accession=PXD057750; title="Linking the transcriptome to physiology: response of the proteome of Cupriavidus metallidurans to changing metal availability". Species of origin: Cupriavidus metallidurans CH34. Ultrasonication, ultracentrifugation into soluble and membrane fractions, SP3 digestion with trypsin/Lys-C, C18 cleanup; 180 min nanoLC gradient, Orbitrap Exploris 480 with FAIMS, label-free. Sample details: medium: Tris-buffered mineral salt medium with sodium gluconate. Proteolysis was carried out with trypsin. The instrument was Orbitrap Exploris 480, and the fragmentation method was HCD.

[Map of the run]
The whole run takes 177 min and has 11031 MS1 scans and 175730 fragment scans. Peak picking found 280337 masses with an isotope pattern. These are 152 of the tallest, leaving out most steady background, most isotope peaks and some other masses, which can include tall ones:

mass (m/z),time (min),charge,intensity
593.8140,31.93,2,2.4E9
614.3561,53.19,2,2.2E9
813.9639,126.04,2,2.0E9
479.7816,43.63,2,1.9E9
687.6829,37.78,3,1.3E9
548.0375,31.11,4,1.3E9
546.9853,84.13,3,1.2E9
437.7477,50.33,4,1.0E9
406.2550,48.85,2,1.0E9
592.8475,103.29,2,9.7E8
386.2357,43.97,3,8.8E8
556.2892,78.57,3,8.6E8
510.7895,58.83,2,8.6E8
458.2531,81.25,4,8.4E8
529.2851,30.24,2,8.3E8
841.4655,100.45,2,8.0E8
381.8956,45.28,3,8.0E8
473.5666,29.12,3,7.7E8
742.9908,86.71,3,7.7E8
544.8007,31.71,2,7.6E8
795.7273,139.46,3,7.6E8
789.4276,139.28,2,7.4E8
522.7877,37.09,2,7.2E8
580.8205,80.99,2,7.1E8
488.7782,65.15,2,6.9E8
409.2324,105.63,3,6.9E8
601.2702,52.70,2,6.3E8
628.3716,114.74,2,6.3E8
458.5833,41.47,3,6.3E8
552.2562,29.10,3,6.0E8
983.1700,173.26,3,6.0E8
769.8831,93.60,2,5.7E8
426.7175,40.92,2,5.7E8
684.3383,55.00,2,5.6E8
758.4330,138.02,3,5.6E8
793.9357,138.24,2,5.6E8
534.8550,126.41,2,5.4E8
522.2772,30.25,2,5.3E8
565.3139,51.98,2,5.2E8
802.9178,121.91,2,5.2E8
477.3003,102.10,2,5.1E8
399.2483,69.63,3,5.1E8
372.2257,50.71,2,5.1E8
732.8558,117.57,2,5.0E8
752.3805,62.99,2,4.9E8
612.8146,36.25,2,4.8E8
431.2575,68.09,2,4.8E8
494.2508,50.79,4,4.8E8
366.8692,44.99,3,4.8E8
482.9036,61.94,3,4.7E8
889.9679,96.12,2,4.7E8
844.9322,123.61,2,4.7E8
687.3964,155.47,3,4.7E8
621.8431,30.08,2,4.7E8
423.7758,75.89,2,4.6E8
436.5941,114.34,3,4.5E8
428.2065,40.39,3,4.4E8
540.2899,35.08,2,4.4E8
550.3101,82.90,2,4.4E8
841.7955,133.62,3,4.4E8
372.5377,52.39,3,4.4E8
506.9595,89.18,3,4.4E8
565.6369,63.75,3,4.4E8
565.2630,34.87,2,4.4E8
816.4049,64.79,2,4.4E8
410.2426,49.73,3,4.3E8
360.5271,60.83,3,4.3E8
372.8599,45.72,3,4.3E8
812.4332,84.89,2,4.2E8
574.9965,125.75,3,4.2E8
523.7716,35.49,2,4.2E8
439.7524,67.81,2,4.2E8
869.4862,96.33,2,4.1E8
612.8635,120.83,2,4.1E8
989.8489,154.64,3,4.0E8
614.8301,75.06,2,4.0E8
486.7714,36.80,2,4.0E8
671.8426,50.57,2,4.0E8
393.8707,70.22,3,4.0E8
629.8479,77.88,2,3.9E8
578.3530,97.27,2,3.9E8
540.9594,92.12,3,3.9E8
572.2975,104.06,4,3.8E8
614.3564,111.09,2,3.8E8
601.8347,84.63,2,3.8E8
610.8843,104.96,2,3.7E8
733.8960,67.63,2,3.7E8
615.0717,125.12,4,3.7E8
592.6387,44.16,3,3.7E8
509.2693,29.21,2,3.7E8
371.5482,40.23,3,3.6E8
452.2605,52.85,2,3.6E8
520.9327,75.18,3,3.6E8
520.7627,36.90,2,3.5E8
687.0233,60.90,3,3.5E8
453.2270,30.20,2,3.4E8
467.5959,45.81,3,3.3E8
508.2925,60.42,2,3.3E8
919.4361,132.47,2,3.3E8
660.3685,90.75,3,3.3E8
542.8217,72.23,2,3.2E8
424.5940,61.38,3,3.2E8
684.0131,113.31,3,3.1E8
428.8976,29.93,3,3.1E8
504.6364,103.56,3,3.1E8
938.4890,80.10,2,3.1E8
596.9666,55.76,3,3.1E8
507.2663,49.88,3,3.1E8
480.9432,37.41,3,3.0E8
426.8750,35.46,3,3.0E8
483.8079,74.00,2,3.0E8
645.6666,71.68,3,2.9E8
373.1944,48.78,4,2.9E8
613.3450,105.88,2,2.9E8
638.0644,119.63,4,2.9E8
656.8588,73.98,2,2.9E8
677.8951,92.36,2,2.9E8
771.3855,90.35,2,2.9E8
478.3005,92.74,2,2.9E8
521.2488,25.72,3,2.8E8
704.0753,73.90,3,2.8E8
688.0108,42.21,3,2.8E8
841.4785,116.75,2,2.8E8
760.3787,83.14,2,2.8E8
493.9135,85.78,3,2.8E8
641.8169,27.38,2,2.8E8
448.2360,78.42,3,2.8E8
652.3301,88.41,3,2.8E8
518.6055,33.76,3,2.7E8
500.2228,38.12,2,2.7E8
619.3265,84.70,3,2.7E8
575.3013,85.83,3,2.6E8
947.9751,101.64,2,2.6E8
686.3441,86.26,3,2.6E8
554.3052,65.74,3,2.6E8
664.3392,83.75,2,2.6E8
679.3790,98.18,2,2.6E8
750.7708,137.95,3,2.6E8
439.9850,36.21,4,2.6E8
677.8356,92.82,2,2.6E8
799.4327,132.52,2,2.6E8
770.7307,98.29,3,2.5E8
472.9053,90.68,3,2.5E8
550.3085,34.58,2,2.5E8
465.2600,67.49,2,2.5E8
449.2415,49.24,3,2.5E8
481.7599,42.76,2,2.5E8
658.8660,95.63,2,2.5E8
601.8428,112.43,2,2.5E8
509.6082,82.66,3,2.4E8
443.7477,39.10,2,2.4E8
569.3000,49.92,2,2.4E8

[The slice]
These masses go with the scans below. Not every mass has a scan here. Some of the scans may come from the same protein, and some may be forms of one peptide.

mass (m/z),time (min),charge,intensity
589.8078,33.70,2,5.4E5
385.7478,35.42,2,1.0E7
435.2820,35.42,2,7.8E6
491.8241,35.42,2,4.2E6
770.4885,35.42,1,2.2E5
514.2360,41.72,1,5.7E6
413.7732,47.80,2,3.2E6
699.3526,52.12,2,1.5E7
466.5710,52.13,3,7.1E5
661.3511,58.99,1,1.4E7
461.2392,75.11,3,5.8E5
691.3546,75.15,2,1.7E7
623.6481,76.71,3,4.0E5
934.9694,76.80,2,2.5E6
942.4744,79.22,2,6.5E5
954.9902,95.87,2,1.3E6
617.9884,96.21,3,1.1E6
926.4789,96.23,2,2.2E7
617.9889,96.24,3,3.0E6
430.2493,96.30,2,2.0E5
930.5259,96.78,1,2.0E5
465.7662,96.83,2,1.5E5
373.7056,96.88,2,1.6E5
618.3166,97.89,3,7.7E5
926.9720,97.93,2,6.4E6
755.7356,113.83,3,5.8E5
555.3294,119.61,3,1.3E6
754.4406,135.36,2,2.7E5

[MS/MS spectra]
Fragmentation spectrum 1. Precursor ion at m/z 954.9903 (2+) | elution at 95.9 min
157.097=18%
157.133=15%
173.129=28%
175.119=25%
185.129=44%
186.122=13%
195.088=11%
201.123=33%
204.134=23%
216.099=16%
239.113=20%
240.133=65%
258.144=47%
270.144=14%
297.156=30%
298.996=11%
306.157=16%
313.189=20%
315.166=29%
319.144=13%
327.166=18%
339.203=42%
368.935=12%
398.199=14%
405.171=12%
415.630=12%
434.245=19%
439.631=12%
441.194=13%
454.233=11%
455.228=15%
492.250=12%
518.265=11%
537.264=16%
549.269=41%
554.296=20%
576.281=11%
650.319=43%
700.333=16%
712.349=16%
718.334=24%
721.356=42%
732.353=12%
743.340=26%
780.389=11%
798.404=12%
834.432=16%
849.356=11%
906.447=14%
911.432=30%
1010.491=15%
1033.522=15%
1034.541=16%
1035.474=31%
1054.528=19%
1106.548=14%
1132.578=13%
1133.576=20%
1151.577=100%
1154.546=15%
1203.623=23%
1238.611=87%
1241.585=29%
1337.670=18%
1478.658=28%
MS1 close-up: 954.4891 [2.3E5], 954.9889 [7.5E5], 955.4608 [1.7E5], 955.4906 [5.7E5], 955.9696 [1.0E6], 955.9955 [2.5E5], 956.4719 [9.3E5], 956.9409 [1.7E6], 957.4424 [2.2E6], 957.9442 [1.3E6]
Marked peaks:
b_2	157.097
IA-CO internal	157.133
VT-CO internal	173.129
IA internal	185.129
VT internal	201.123
y_1	204.134
NT internal	216.099
b_3-H2O	240.133
b_3	258.144
TVN-H2O internal	297.156
TVN internal	315.166
b_4-H2O	339.203
y_3	434.245
b_5-NH3	454.233
y_4	549.269
b_6-H2O	554.296
y_5	650.319
y_6	721.356
y_7	834.432
y_9	1054.528
y_10-H2O	1133.576
y_10	1151.577
y_11	1238.611
y_12	1337.670
Match: GVTVNTVSPGYIATDMVK[+57.0215]
Match probability: 75%

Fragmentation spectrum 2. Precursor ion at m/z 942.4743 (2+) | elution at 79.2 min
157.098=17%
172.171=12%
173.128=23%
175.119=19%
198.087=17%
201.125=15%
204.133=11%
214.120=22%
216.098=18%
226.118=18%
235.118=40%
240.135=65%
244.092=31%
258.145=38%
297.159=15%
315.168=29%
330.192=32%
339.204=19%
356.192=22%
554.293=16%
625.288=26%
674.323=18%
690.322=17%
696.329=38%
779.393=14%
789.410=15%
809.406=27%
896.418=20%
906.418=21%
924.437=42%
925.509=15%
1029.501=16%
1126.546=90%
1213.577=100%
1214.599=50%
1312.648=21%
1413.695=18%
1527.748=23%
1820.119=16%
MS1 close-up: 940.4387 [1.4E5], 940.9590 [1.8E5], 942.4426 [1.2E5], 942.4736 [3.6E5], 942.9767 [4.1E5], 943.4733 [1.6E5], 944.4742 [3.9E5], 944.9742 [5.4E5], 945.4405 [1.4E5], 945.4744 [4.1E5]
Marked peaks:
b_2	157.098
VT-CO internal	173.128
NT-H2O internal	198.087
VT internal	201.125
VN internal	214.120
NT internal	216.098
b_3-H2O	240.135
b_3	258.145
TVN-H2O internal	297.159
TVN internal	315.168
b_4-H2O	339.204
b_6-H2O	554.293
y_5	625.288
y_6	696.329
y_7	809.406
y_9	1029.501
y_10	1126.546
y_11	1213.577
y_12	1312.648
y_13	1413.695
y_14	1527.748
Match: GVTVNTVSPGYIATDM[+31.9898]VK
Match probability: 85%

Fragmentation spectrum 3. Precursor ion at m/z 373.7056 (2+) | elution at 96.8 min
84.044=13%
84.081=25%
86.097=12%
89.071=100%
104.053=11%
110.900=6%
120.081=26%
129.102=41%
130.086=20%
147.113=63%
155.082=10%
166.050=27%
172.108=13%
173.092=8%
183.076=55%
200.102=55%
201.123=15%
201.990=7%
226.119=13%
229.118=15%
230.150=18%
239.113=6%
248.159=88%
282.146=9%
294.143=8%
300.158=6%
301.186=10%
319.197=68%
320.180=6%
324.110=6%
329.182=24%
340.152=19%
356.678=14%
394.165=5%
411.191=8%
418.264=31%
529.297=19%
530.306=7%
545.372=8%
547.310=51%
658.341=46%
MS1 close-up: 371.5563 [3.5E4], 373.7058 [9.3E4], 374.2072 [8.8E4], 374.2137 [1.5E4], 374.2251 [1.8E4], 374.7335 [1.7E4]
Marked peaks:
imm. E-H2O	84.044
imm. K-NH3	84.081
y_1-H2O	129.102
y_1-NH3	130.086
y_1	147.113
AT-H2O internal	155.082
a_2	172.108
AT internal	173.092
b_2-NH3	183.076
b_2	200.102
y_4-NH3(2+)	201.123
EV internal	229.118
y_2-H2O	230.150
y_2	248.159
y_3-H2O	301.186
y_3	319.197
y_6-H2O(2+)	329.182
b_4-NH3	411.191
y_4	418.264
y_5-H2O	529.297
y_5	547.310
y_6-NH3	658.341
Match: AQEVATK
Match probability: 99%

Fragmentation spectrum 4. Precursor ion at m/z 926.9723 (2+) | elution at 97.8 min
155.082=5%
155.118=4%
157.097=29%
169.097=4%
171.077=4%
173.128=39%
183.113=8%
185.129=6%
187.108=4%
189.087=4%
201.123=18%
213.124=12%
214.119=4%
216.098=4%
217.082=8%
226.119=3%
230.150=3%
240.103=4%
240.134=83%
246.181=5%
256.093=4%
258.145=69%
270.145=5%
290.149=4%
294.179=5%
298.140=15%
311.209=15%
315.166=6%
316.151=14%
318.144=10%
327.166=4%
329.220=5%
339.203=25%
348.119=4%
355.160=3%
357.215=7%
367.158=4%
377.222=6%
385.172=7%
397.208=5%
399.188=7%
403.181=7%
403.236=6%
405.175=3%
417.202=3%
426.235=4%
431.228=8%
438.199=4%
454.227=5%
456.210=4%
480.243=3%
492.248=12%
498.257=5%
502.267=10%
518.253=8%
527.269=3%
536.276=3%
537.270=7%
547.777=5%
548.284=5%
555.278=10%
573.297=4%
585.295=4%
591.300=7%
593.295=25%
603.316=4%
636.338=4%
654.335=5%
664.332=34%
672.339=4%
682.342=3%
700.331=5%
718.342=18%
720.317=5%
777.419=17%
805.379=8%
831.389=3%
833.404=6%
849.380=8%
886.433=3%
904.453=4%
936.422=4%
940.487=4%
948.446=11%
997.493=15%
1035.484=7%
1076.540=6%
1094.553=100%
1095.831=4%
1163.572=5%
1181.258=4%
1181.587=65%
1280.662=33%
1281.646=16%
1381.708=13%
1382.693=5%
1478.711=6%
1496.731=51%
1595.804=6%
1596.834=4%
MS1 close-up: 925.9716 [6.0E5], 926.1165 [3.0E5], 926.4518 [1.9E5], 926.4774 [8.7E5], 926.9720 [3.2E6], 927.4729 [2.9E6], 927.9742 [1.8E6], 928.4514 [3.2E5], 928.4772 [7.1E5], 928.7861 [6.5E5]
Against scan 2, this peptide measures about 31.00 Da lighter. The peaks in common include scan 2's b_2 and b_3. Moved by the same mass: that scan's y_14 to 1496.731.
Marked peaks:
PG internal	155.082
b_2	157.097
VS-H2O internal	169.097
VT-CO internal	173.128
VT-H2O internal	183.113
IA internal	185.129
VS internal	187.108
N[+0.9840]T-CO internal	189.087
VT internal	201.123
N[+0.9840]T internal	217.082
a_3	230.150
b_3-H2O	240.134
y_2	246.181
b_3	258.145
TVN[+0.9840]-H2O internal	298.140
TVN[+0.9840] internal	316.151
PGY internal	318.144
a_4	329.220
b_4-H2O	339.203
b_4	357.215
y_3	377.222
N[+0.9840]TVS internal	403.181
SPGY internal	405.175
PGYI internal	431.228
b_5-H2O	454.227
y_4	492.248
PGYIA internal	502.267
y_10(2+)	547.777
b_6-H2O	555.278
b_6	573.297
y_11(2+)	591.300
y_5	593.295
PGYIAT internal	603.316
b_7-H2O	654.335
y_6	664.332
y_13-H2O(2+)	682.342
y_7	777.419
y_8	940.487
y_9	997.493
b_11	1076.540
y_10	1094.553
y_11-H2O	1163.572
y_11	1181.587
y_12	1280.662
y_13	1381.708
y_14-H2O	1478.711
y_14	1496.731
y_15	1595.804
Match: GVTVN[+0.9840]TVSPGYIATDMVK
Match probability: 99%

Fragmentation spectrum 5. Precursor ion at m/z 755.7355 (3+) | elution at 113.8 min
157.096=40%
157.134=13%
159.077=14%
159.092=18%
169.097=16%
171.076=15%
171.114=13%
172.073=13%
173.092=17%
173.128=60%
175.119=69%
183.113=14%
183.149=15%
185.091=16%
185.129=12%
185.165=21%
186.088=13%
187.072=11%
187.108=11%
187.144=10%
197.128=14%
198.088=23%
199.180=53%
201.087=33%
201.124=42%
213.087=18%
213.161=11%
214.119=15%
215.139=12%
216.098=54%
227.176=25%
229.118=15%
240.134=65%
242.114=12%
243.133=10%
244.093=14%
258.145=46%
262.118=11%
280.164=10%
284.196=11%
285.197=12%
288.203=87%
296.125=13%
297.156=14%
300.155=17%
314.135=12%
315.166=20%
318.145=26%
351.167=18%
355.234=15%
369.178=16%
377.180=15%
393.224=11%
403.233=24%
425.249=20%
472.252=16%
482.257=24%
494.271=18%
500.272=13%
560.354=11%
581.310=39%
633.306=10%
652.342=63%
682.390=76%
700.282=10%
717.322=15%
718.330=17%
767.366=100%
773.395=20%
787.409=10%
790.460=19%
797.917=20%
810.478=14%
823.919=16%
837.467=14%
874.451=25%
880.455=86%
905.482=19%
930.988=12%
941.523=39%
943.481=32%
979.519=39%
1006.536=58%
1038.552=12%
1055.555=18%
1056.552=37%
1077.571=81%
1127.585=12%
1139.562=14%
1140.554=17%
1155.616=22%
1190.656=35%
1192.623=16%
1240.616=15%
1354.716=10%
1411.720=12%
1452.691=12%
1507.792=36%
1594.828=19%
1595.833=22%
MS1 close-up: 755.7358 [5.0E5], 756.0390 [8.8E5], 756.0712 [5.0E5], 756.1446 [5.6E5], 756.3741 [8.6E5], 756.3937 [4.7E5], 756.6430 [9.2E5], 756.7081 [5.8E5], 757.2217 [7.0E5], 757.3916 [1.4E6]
Compared with scan 2, this peptide measures about 381.25 Da heavier. The peaks in common include scan 2's b_2 and b_3. Shifted by that mass: that scan's y_5 to 1006.536 (y_8 here), y_6 to 1077.571 (y_9 here), y_7 to 1190.656 (y_10 here), y_10 to 1507.792 (y_13 here), y_11 to 1594.828 (y_14 here).
Marked peaks:
b_2	157.096
y_1	175.119
b_3-H2O	240.134
SPG internal	242.114
b_3	258.145
y_2	288.203
TVN-H2O internal	297.156
TVN internal	315.166
PGY internal	318.145
y_4	560.354
y_6	790.460
y_14(2+)	797.917
y_7	905.482
y_8	1006.536
y_9	1077.571
y_10	1190.656
y_13	1507.792
y_14	1594.828
y_14+i	1595.833
Match: GVTVNTVSPGYIATDMVK[+57.0215]SIR
Match probability: 70%

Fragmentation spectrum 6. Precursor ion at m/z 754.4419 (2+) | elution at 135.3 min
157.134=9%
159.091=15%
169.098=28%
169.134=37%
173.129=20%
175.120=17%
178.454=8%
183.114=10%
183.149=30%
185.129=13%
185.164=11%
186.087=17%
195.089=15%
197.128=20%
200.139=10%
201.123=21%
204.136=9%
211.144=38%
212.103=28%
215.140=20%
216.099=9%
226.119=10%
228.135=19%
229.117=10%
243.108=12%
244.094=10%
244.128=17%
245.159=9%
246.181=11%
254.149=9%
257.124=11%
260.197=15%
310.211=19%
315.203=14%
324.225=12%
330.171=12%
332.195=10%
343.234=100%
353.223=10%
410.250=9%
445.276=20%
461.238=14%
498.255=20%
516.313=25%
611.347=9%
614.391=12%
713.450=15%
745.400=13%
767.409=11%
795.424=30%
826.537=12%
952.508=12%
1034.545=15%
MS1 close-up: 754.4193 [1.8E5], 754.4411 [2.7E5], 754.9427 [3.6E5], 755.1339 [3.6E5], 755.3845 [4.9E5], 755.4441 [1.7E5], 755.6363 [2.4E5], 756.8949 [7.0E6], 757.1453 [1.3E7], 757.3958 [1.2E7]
Marked peaks:
y_2	246.181
IPV internal	310.211
y_3	343.234
y_6	614.391
y_7	713.450
b_7	795.424
y_8	826.537
b_10-H2O	1034.545
Match: [-17.0265]-QDVLDKIVGTIPVK
Match probability: 55%

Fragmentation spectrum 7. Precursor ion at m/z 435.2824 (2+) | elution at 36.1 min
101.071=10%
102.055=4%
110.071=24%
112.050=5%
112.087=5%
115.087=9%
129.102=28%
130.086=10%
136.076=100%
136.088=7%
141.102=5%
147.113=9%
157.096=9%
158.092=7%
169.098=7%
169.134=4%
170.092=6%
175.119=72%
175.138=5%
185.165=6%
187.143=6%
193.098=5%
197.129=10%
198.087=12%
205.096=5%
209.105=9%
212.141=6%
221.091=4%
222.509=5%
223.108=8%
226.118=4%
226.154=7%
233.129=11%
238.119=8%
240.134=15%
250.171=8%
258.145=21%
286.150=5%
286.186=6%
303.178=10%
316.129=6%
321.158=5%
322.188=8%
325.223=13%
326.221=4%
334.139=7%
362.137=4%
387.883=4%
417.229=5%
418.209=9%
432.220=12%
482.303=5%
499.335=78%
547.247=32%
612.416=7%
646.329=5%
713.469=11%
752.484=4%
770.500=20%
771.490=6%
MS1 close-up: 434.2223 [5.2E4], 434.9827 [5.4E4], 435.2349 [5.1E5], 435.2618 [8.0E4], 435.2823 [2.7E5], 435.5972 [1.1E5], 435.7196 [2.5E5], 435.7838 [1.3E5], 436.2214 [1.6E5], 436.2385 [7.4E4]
Marked peaks:
imm. R-NH3	112.087
a_2	129.102
b_2	157.096
y_1-NH3	158.092
y_1	175.119
b_3-H2O	240.134
y_4(2+)	250.171
b_3	258.145
y_2-NH3	286.186
PVK internal	325.223
y_4-NH3	482.303
y_4	499.335
y_5	612.416
y_6	713.469
y_7-H2O	752.484
Match: VGTIPVKR
Match probability: 99%

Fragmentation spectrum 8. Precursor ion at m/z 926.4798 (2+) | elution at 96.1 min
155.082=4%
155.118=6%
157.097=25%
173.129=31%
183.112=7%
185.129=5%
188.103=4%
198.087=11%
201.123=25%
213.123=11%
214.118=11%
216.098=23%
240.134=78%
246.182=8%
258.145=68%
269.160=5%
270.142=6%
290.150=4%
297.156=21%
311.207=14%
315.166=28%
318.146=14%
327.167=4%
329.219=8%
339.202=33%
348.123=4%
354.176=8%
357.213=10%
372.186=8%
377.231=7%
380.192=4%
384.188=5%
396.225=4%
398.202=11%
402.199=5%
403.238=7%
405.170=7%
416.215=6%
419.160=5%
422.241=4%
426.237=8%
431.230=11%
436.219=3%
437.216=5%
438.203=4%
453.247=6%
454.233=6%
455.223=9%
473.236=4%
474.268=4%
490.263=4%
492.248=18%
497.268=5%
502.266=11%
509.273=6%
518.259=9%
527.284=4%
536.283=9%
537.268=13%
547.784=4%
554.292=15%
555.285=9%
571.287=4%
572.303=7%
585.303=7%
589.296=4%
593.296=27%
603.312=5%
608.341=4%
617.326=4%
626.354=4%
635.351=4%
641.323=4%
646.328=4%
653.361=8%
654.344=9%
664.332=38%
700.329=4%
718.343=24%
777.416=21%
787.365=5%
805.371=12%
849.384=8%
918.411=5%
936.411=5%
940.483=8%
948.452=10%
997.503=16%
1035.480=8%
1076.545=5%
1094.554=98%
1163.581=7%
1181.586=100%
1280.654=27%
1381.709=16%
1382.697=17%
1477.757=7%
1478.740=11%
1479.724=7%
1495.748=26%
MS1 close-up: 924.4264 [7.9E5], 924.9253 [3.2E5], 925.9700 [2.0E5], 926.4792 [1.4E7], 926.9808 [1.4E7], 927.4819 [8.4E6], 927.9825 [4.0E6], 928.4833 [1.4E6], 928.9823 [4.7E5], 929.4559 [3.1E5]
Against scan 4, this peptide measures about 0.99 Da lighter. Recurring here: scan 4's y_7, y_8, y_9, y_10, y_10(2+), y_11, y_12 and y_13. Shifted by that mass: that scan's b_6 to 572.303, y_14 to 1495.748.
Marked peaks:
PG internal	155.082
b_2	157.097
VT-CO internal	173.129
VT-H2O internal	183.112
IA internal	185.129
NT-CO internal	188.103
NT-H2O internal	198.087
VT internal	201.123
VN internal	214.118
NT internal	216.098
b_3-H2O	240.134
y_2	246.182
b_3	258.145
TVN-H2O internal	297.156
TVN internal	315.166
PGY internal	318.146
a_4	329.219
b_4-H2O	339.202
TDM internal	348.123
b_4	357.213
NTVS internal	402.199
TVNT internal	416.215
ATDM internal	419.160
PGYI internal	431.230
b_5-H2O	453.247
b_5-NH3	454.233
y_4	492.248
PGYIA internal	502.266
y_10(2+)	547.784
b_6-H2O	554.292
b_6	572.303
y_5	593.296
PGYIAT internal	603.312
y_6-H2O	646.328
b_7-H2O	653.361
b_7-NH3	654.344
y_6	664.332
y_7	777.416
y_8	940.483
y_9	997.503
y_10-H2O	1076.545
y_10	1094.554
y_11-H2O	1163.581
y_11	1181.586
y_12	1280.654
y_13	1381.709
y_14	1495.748
Match: GVTVNTVSPGYIATDMVK
Match probability: 99%

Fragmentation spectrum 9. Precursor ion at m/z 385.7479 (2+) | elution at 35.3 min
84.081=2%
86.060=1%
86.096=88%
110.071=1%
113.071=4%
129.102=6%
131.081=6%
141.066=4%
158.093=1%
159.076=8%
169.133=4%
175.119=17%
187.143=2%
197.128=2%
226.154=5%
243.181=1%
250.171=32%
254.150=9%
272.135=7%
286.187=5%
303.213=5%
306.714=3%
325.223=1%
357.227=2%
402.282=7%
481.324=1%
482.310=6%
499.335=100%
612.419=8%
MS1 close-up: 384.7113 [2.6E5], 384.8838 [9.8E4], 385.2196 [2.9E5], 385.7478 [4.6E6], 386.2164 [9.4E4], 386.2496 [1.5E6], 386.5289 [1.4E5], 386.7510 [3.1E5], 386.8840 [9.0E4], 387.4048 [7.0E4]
Compared with scan 7, the neutral mass is about 99.07 Da lighter. The two peak together, so the shorter may have broken off the longer in the ion source. Shared peaks include scan 7's y_1, y_4, y_4(2+) and y_5. Moved by the same mass: that scan's b_3 to 159.076 (b_2 here).
Marked peaks:
imm. K-NH3	84.081
imm. L/I	86.096
a_2	131.081
b_2-H2O	141.066
y_1-NH3	158.093
b_2	159.076
PV-CO internal	169.133
y_1	175.119
PV internal	197.128
y_4(2+)	250.171
b_3-H2O	254.150
y_2-NH3	286.187
y_2	303.213
y_5(2+)	306.714
PVK internal	325.223
y_3	402.282
y_4-H2O	481.324
y_4-NH3	482.310
y_4	499.335
y_5	612.419
Match: GTIPVKR
Match probability: 99%

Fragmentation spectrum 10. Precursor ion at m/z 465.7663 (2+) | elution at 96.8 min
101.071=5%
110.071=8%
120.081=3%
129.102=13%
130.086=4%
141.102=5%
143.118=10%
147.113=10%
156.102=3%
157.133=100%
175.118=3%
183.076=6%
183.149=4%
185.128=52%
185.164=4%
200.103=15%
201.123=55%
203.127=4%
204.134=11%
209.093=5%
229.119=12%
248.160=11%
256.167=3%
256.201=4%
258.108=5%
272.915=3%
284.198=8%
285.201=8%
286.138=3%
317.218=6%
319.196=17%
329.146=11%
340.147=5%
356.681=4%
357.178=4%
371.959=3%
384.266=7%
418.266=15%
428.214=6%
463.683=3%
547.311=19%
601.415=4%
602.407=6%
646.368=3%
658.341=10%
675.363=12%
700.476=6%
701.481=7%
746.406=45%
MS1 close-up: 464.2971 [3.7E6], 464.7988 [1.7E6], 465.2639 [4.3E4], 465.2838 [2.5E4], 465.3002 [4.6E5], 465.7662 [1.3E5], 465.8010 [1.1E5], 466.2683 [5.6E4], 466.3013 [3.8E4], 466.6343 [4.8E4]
Relative to scan 3, this peptide measures about 184.12 Da heavier. The peaks in common include that scan's y_1, y_2, y_3, y_4 and y_5.
Marked peaks:
imm. Q	101.071
y_1-H2O	129.102
y_1-NH3	130.086
y_1	147.113
a_2	157.133
b_2	185.128
AQ internal	200.103
y_4-NH3(2+)	201.123
EV internal	229.119
y_2	248.160
b_3	256.167
QE internal	258.108
y_3	319.196
AQE internal	329.146
QEV internal	357.178
y_4	418.266
AQEV internal	428.214
y_5	547.311
y_6-NH3	658.341
y_6	675.363
y_7	746.406
Match: ALAQEVATK
Match probability: 99%

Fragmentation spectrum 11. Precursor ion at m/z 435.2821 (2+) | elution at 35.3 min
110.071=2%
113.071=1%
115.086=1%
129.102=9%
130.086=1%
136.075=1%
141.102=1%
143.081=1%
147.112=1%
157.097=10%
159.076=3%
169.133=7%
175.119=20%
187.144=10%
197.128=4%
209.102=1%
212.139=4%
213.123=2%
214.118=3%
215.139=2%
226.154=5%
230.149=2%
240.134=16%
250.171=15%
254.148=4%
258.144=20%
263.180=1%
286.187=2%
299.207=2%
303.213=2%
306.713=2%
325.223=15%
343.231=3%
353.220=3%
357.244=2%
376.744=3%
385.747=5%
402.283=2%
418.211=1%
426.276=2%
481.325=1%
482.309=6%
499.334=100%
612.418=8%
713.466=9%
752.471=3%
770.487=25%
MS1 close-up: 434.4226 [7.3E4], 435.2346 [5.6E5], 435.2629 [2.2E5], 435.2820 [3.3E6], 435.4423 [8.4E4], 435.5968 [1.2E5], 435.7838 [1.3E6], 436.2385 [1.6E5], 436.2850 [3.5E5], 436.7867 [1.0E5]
The same precursor as scan 7. The peaks in common include scan 7's b_2, b_3, y_1, y_4, y_4(2+), y_5 and y_6.
Marked peaks:
a_2	129.102
b_2	157.097
GT internal	159.076
PV-CO internal	169.133
y_1	175.119
TI-CO internal	187.144
PV internal	197.128
TI internal	215.139
a_3	230.149
b_3-H2O	240.134
y_4(2+)	250.171
b_3	258.144
y_2-NH3	286.187
y_2	303.213
y_5(2+)	306.713
PVK internal	325.223
b_4-H2O	353.220
y_7-H2O(2+)	376.744
y_7(2+)	385.747
y_3	402.283
precursor-H2O(2+)	426.276
y_4-H2O	481.325
y_4-NH3	482.309
y_4	499.334
y_5	612.418
y_6	713.466
y_7-H2O	752.471
y_7	770.487
Match: VGTIPVKR
Match probability: 99%

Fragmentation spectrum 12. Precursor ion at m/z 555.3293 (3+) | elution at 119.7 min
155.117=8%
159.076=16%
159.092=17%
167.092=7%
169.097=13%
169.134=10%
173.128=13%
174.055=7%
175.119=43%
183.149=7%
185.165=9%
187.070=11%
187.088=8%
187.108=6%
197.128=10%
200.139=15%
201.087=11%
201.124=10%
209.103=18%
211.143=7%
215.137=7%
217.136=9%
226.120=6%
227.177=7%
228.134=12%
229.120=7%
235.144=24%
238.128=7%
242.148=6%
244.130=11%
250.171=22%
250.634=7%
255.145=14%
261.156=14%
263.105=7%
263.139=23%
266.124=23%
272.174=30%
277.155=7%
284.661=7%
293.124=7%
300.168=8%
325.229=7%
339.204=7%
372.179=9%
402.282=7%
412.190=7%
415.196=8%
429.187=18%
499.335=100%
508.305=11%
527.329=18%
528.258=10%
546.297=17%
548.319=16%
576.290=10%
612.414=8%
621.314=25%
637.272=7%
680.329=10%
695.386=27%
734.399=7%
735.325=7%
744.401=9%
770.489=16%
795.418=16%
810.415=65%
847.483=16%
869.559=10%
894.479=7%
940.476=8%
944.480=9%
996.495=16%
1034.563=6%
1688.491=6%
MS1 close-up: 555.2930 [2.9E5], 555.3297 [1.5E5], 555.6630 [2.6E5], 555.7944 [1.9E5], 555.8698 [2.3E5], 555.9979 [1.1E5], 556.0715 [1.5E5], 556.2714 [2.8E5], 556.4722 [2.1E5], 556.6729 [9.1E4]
Compared with scan 7, the neutral mass is about 794.42 Da heavier. Recurring here: that scan's y_1, y_4, y_4(2+) and y_5.
Marked peaks:
y_1	175.119
y_4(2+)	250.171
y_3	402.282
y_4	499.335
y_5	612.414
y_7	770.489
b_7	795.418
y_8	869.559
b_8	894.479
b_10-H2O	1034.563
Match: [-17.0265]-QDVLDKIVGTIPVKR
Match probability: 90%
Likely co-fragmented peptide: LWDFYLPR/2 at m/z 555.29, with y_2 272.174, b_2 300.168, b_3 415.196, y_4 548.319, y_5 695.386, y_6 810.415, y_7 996.495

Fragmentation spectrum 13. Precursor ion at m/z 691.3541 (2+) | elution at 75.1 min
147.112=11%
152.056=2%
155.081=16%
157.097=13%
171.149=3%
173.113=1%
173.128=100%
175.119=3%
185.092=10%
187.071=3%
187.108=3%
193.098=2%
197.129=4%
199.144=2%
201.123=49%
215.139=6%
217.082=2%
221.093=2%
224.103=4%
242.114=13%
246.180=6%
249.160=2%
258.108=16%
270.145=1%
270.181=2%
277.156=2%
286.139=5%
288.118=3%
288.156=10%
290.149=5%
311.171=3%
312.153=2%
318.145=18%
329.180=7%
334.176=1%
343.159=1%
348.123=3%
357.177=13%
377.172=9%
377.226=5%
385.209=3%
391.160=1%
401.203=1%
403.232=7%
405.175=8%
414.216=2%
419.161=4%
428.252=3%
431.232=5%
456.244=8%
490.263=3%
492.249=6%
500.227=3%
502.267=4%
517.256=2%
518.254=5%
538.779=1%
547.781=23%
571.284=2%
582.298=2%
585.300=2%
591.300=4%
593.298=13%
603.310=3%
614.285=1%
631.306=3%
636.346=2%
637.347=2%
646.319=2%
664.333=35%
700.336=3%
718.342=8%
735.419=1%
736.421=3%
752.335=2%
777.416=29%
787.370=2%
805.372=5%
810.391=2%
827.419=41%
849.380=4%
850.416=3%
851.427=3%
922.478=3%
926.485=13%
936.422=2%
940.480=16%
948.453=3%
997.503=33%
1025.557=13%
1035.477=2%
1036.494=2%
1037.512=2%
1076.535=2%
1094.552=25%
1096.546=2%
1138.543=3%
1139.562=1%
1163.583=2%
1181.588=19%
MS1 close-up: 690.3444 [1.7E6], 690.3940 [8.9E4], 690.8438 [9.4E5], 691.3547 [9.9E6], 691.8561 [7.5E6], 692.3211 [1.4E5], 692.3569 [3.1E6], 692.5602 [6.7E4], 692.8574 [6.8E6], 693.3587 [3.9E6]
Against scan 8, the neutral mass is about 470.25 Da lighter. Shared peaks include scan 8's y_5, y_6, y_7, y_8, y_9, y_10, y_10(2+) and y_11.
Marked peaks:
y_1	147.112
PG internal	155.081
SP-CO internal	157.097
a_2	173.128
SP internal	185.092
VS internal	187.108
GY-CO internal	193.098
b_2	201.123
TD internal	217.082
GY internal	221.093
SPG-H2O internal	224.103
SPG internal	242.114
y_2	246.180
YI-CO internal	249.160
b_3-H2O	270.145
YI internal	277.156
ATD internal	288.118
b_3	288.156
PGY internal	318.145
GYI internal	334.176
TDM internal	348.123
y_3	377.226
b_4	385.209
IATD internal	401.203
SPGY internal	405.175
ATDM internal	419.161
PGYI internal	431.232
y_4	492.249
PGYIA internal	502.267
y_10-H2O(2+)	538.779
y_10(2+)	547.781
y_11-H2O(2+)	582.298
y_11(2+)	591.300
y_5	593.298
PGYIAT internal	603.310
y_6-H2O	646.319
y_6	664.333
y_7	777.416
y_8-H2O	922.478
y_8	940.480
y_9	997.503
y_10-H2O	1076.535
y_10	1094.552
y_11-H2O	1163.583
y_11	1181.588
Match: TVSPGYIATDMVK
Match probability: 99%

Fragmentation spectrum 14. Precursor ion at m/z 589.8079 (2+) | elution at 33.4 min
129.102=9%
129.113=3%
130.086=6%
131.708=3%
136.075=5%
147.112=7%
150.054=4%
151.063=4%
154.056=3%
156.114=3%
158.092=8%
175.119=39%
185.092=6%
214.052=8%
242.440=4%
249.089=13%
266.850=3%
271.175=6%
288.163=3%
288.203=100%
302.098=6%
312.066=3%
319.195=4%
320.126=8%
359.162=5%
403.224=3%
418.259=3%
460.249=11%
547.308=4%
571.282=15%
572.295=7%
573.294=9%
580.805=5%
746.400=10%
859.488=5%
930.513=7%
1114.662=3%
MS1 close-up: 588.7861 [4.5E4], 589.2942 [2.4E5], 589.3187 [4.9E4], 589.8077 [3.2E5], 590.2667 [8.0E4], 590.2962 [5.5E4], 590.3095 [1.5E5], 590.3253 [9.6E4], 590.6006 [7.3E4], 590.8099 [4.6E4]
Against scan 10, this peptide measures about 248.08 Da heavier. The peaks in common include scan 10's y_1, y_3, y_4, y_5 and y_7.
Marked peaks:
y_1-H2O	129.102
y_1-NH3	130.086
y_1	147.112
b_2-CH4SO	185.092
b_2	249.089
y_3	319.195
b_3	320.126
y_4	418.259
y_5	547.308
precursor-H2O(2+)	580.805
y_7	746.400
y_8	859.488
y_9	930.513
Match: TM[+15.9949]ALAQEVATK
Match probability: 99%

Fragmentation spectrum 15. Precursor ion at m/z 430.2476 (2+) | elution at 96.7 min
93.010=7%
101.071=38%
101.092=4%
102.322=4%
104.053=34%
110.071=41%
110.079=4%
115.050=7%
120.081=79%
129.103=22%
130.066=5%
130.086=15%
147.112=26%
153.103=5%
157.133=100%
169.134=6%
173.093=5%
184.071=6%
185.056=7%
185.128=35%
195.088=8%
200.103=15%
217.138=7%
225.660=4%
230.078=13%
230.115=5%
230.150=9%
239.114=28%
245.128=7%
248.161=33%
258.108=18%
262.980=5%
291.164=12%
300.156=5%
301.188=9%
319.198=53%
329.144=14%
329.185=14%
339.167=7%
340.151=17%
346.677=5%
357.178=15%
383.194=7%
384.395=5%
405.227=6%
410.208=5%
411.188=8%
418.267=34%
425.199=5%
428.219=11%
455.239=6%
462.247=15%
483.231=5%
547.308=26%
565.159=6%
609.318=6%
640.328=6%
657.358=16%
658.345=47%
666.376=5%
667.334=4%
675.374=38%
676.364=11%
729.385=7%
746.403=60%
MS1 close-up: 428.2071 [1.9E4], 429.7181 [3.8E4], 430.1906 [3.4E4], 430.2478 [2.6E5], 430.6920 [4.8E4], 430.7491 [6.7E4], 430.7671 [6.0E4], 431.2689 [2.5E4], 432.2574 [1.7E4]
Against scan 10, this peptide measures about 71.04 Da lighter. The peaks in common include that scan's y_1, y_2, y_3, y_4, y_5, y_6 and y_7. Moved by the same mass: that scan's b_3 to 185.128 (b_2 here).
Marked peaks:
imm. Q	101.071
y_1-H2O	129.103
y_1-NH3	130.086
y_1	147.112
a_2	157.133
AT internal	173.093
b_2	185.128
AQ internal	200.103
QE-CO internal	230.115
y_2-H2O	230.150
y_2	248.161
QE internal	258.108
EVA internal	300.156
y_3-H2O	301.188
y_3	319.198
AQE internal	329.144
y_6-H2O(2+)	329.185
QEV-H2O internal	339.167
QEV internal	357.178
y_4	418.267
b_4-NH3	425.199
y_5	547.308
y_6-H2O	657.358
y_6-NH3	658.345
y_6	675.374
y_7-NH3	729.385
y_7	746.403
Match: LAQEVATK
Match probability: 99%

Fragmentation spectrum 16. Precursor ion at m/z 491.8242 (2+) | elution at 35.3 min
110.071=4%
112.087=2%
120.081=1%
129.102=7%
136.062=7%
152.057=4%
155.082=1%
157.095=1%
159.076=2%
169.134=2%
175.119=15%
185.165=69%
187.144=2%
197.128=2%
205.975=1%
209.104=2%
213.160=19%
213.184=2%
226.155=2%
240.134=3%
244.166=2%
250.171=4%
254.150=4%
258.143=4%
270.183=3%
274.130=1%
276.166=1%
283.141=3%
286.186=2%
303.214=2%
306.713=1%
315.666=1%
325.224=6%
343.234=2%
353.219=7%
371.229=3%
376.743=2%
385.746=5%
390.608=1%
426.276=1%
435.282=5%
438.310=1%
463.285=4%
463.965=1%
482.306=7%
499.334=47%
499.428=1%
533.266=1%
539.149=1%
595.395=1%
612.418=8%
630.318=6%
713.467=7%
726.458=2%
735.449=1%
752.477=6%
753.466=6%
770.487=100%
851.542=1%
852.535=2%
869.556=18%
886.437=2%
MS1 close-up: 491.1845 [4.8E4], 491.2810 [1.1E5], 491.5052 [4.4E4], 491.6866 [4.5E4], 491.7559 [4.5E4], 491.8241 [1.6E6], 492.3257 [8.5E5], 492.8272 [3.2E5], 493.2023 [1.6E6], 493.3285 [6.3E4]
Relative to scan 7, this peptide measures about 113.08 Da heavier. The two peak together, so the shorter may have broken off the longer in the ion source. Shared peaks include that scan's y_1, y_4, y_4(2+), y_5 and y_6. Moved by the same mass: scan 7's b_2 to 270.183 (b_3 here), b_3 to 371.229 (b_4 here).
Marked peaks:
imm. R-NH3	112.087
VG-CO internal	129.102
VG internal	157.095
GT internal	159.076
PV-CO internal	169.134
y_1	175.119
a_2	185.165
PV internal	197.128
b_2	213.160
VGT-H2O internal	240.134
y_4(2+)	250.171
VGT internal	258.143
b_3	270.183
y_2-NH3	286.186
y_2	303.214
y_5(2+)	306.713
PVK internal	325.224
a_4	343.234
b_4-H2O	353.219
b_4	371.229
y_7-H2O(2+)	376.743
y_7(2+)	385.746
y_8-H2O(2+)	426.276
y_8(2+)	435.282
IPVK internal	438.310
y_4-NH3	482.306
y_4	499.334
y_5-NH3	595.395
y_5	612.418
y_6	713.467
y_7-H2O	752.477
y_7-NH3	753.466
y_7	770.487
y_8-H2O	851.542
y_8-NH3	852.535
y_8	869.556
Match: IVGTIPVKR
Match probability: 99%

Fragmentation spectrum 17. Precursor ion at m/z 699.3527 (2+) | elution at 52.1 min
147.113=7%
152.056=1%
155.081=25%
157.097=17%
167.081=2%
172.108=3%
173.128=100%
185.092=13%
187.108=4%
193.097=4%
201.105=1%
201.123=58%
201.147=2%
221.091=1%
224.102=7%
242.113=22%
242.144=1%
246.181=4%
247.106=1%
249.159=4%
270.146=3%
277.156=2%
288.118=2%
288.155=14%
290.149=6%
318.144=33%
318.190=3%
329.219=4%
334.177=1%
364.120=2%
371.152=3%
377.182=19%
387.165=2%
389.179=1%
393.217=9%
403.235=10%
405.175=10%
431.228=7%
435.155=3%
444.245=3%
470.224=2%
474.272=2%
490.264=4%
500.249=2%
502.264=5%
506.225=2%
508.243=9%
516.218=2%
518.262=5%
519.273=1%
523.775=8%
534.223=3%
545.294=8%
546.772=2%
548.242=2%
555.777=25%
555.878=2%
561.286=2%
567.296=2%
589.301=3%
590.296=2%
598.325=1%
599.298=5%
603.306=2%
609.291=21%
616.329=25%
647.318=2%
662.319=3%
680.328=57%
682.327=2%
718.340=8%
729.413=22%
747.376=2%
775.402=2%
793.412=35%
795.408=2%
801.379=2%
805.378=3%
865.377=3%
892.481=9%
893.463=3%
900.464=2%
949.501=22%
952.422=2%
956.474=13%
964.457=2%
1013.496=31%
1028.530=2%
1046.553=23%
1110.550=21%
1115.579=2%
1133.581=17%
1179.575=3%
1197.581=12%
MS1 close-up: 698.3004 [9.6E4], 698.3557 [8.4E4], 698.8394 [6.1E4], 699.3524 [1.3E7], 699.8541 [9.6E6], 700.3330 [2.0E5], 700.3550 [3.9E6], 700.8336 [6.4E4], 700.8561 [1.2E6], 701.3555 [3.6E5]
Against scan 13, the neutral mass is about 16.00 Da heavier. Shared peaks include scan 13's b_2, b_3, y_1 and y_2. Shifted by that mass: that scan's y_3 to 393.217, y_4 to 508.243, y_5 to 609.291, y_6 to 680.328, y_7 to 793.412.
Marked peaks:
y_1	147.113
PG internal	155.081
SP-CO internal	157.097
SP-H2O internal	167.081
a_2	173.128
SP internal	185.092
VS internal	187.108
GY-CO internal	193.097
b_2	201.123
GY internal	221.091
SPG-H2O internal	224.102
SPG internal	242.113
y_2	246.181
YI-CO internal	249.159
b_3-H2O	270.146
YI internal	277.156
ATD internal	288.118
b_3	288.155
PGY internal	318.144
y_3-CH4SO	329.219
GYI internal	334.177
TDM[+15.9949] internal	364.120
y_3	393.217
SPGY internal	405.175
PGYI internal	431.228
ATDM[+15.9949] internal	435.155
y_4-CH4SO	444.245
y_8-NH3(2+)	470.224
PGYIA internal	502.264
y_4	508.243
y_10-CH4SO(2+)	523.775
y_5-CH4SO	545.294
y_10-H2O(2+)	546.772
y_10(2+)	555.777
y_11-CH4SO(2+)	567.296
y_11(2+)	599.298
y_5	609.291
y_6-CH4SO	616.329
y_6-H2O	662.319
y_6	680.328
y_7-CH4SO	729.413
y_7-H2O	775.402
y_7	793.412
y_8-CH4SO	892.481
y_9-CH4SO	949.501
y_8	956.474
y_9	1013.496
y_10-CH4SO	1046.553
y_10	1110.550
y_11-CH4SO	1133.581
y_11-H2O	1179.575
y_11	1197.581
Match: TVSPGYIATDM[+15.9949]VK
Match probability: 99%

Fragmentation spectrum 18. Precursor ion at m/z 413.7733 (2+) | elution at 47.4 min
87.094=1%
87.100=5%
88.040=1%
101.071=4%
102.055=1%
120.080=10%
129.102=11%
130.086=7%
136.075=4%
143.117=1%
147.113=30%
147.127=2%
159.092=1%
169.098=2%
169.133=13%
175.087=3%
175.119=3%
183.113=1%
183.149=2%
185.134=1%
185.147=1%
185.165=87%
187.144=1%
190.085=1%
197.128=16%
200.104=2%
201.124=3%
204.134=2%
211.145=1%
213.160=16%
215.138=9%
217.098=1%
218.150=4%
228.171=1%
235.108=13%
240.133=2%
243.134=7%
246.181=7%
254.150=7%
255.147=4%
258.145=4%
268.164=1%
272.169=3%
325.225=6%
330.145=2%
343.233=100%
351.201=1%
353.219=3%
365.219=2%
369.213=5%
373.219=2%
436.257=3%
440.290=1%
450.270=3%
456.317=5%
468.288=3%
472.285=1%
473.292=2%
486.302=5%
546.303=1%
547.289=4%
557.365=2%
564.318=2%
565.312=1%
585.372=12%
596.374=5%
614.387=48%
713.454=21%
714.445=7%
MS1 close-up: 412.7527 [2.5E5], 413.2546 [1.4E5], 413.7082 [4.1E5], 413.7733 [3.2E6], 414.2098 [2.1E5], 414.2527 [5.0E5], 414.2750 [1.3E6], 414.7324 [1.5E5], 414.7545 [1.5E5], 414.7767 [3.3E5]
Against scan 16, this peptide measures about 156.10 Da lighter. The peaks in common include that scan's b_2. Moved by the same mass: that scan's y_2 to 147.113 (y_1 here), y_4 to 343.233 (y_3 here), y_5 to 456.317 (y_4 here), y_6 to 557.365 (y_5 here), y_7 to 614.387 (y_6 here).
Marked peaks:
y_1-H2O	129.102
y_1-NH3	130.086
y_1	147.113
PV-CO internal	169.133
IP-CO internal	183.149
a_2	185.165
TI-CO internal	187.144
PV internal	197.128
IP internal	211.145
b_2	213.160
TI internal	215.138
y_2-H2O	228.171
VGT-H2O internal	240.133
y_2	246.181
VGT internal	258.145
y_3-H2O	325.225
y_3	343.233
b_4-H2O	353.219
GTIP internal	369.213
y_4	456.317
y_5	557.365
y_6-H2O	596.374
y_6	614.387
y_7	713.454
Match: IVGTIPVK
Match probability: 99%

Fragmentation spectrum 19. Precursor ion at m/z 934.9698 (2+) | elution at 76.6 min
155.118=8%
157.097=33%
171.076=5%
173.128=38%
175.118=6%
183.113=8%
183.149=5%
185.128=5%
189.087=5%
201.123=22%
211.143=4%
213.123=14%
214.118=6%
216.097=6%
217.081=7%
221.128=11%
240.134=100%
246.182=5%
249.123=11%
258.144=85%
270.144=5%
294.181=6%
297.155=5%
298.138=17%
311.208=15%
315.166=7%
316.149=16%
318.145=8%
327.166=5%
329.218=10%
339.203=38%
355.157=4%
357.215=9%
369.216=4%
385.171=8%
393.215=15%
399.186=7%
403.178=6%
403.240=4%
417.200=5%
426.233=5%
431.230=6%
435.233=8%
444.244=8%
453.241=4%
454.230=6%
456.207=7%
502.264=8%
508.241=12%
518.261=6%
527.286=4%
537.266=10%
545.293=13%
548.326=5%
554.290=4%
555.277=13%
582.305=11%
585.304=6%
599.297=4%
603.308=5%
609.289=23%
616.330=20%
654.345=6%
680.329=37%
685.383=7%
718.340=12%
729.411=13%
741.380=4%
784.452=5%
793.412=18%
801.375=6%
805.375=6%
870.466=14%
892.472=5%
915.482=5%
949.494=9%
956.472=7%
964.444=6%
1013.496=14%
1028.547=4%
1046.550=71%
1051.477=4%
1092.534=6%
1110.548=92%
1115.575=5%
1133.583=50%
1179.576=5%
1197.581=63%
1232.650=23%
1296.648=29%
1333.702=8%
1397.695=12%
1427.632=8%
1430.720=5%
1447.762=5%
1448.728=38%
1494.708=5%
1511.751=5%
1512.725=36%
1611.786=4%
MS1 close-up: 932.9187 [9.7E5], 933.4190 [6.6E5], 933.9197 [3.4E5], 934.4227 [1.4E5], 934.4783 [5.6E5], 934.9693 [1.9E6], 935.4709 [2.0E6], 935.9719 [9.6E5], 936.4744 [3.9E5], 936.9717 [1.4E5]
Compared with scan 4, the neutral mass is about 15.99 Da heavier. Shared peaks include scan 4's b_2, b_3, b_4 and y_2. Moved by the same mass: scan 4's y_3 to 393.215, y_4 to 508.241, y_5 to 609.289, y_6 to 680.329, y_7 to 793.412.
Marked peaks:
b_2	157.097
VT-CO internal	173.128
VT-H2O internal	183.113
IA internal	185.128
N[+0.9840]T-CO internal	189.087
VT internal	201.123
N[+0.9840]T internal	217.081
b_3-H2O	240.134
y_2	246.182
b_3	258.144
TVN[+0.9840]-H2O internal	298.138
TVN[+0.9840] internal	316.149
PGY internal	318.145
a_4	329.218
b_4-H2O	339.203
b_4	357.215
y_3	393.215
N[+0.9840]TVS internal	403.178
TVN[+0.9840]T internal	417.200
PGYI internal	431.230
y_4-CH4SO	444.244
b_5-H2O	454.230
PGYIA internal	502.264
y_4	508.241
y_5-CH4SO	545.293
b_6-H2O	555.277
y_11(2+)	599.297
PGYIAT internal	603.308
y_5	609.289
y_6-CH4SO	616.330
b_7-H2O	654.345
y_6	680.329
y_7-CH4SO	729.411
b_8-H2O	741.380
y_7	793.412
y_8-CH4SO	892.472
y_9-CH4SO	949.494
y_8	956.472
y_9	1013.496
y_10-CH4SO	1046.550
y_10-H2O	1092.534
y_10	1110.548
y_11-CH4SO	1133.583
y_11-H2O	1179.576
y_11	1197.581
y_12-CH4SO	1232.650
y_12	1296.648
y_13-CH4SO	1333.702
y_13	1397.695
y_14-CH4SO	1448.728
y_14-H2O	1494.708
y_14	1512.725
y_15	1611.786
Match: GVTVN[+0.9840]TVSPGYIATDM[+15.9949]VK
Match probability: 99%

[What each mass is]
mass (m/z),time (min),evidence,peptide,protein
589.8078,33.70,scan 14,TM[+15.9949]ALAQEVATK,phaB
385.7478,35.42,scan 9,GTIPVKR,phaB
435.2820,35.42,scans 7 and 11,VGTIPVKR,phaB
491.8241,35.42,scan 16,IVGTIPVKR,phaB
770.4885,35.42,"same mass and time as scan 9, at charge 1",GTIPVKR,phaB
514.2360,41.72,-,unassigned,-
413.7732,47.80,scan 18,IVGTIPVK,phaB
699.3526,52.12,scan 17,TVSPGYIATDM[+15.9949]VK,phaB
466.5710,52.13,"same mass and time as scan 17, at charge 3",TVSPGYIATDM[+15.9949]VK,phaB
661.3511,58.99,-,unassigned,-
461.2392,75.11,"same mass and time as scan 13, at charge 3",TVSPGYIATDMVK,phaB
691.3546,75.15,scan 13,TVSPGYIATDMVK,phaB
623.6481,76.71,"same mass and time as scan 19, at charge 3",GVTVN[+0.9840]TVSPGYIATDM[+15.9949]VK,phaB
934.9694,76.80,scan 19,GVTVN[+0.9840]TVSPGYIATDM[+15.9949]VK,phaB
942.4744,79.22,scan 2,GVTVNTVSPGYIATDM[+31.9898]VK,phaB
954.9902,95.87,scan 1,GVTVNTVSPGYIATDMVK[+57.0215] (uncertain),"phaB, if the peptide is right"
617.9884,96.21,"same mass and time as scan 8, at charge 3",GVTVNTVSPGYIATDMVK,phaB
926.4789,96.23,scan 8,GVTVNTVSPGYIATDMVK,phaB
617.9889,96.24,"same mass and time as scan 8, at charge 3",GVTVNTVSPGYIATDMVK,phaB
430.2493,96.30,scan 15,LAQEVATK,phaB
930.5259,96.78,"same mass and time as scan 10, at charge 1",ALAQEVATK,phaB
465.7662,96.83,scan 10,ALAQEVATK,phaB
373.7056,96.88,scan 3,AQEVATK,phaB
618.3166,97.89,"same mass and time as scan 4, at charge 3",GVTVN[+0.9840]TVSPGYIATDMVK,phaB
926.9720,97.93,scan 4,GVTVN[+0.9840]TVSPGYIATDMVK,phaB
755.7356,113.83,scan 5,GVTVNTVSPGYIATDMVK[+57.0215]SIR (uncertain),"phaB, if the peptide is right"
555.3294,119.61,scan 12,[-17.0265]-QDVLDKIVGTIPVKR,phaB
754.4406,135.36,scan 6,[-17.0265]-QDVLDKIVGTIPVK (uncertain),"phaB, if the peptide is right"

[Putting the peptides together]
- Scans 2, 3, 4, 7, 8, 9, 10, 11, 12, 13, 14, 15, 16, 17, 18 and 19: 11 peptides of Acetoacetyl-CoA reductase (phaB, Q1LNN5). These scans cover residues 164-192 and 196-210 of its 246 residues. Scans 1, 5 and 6 may belong here too.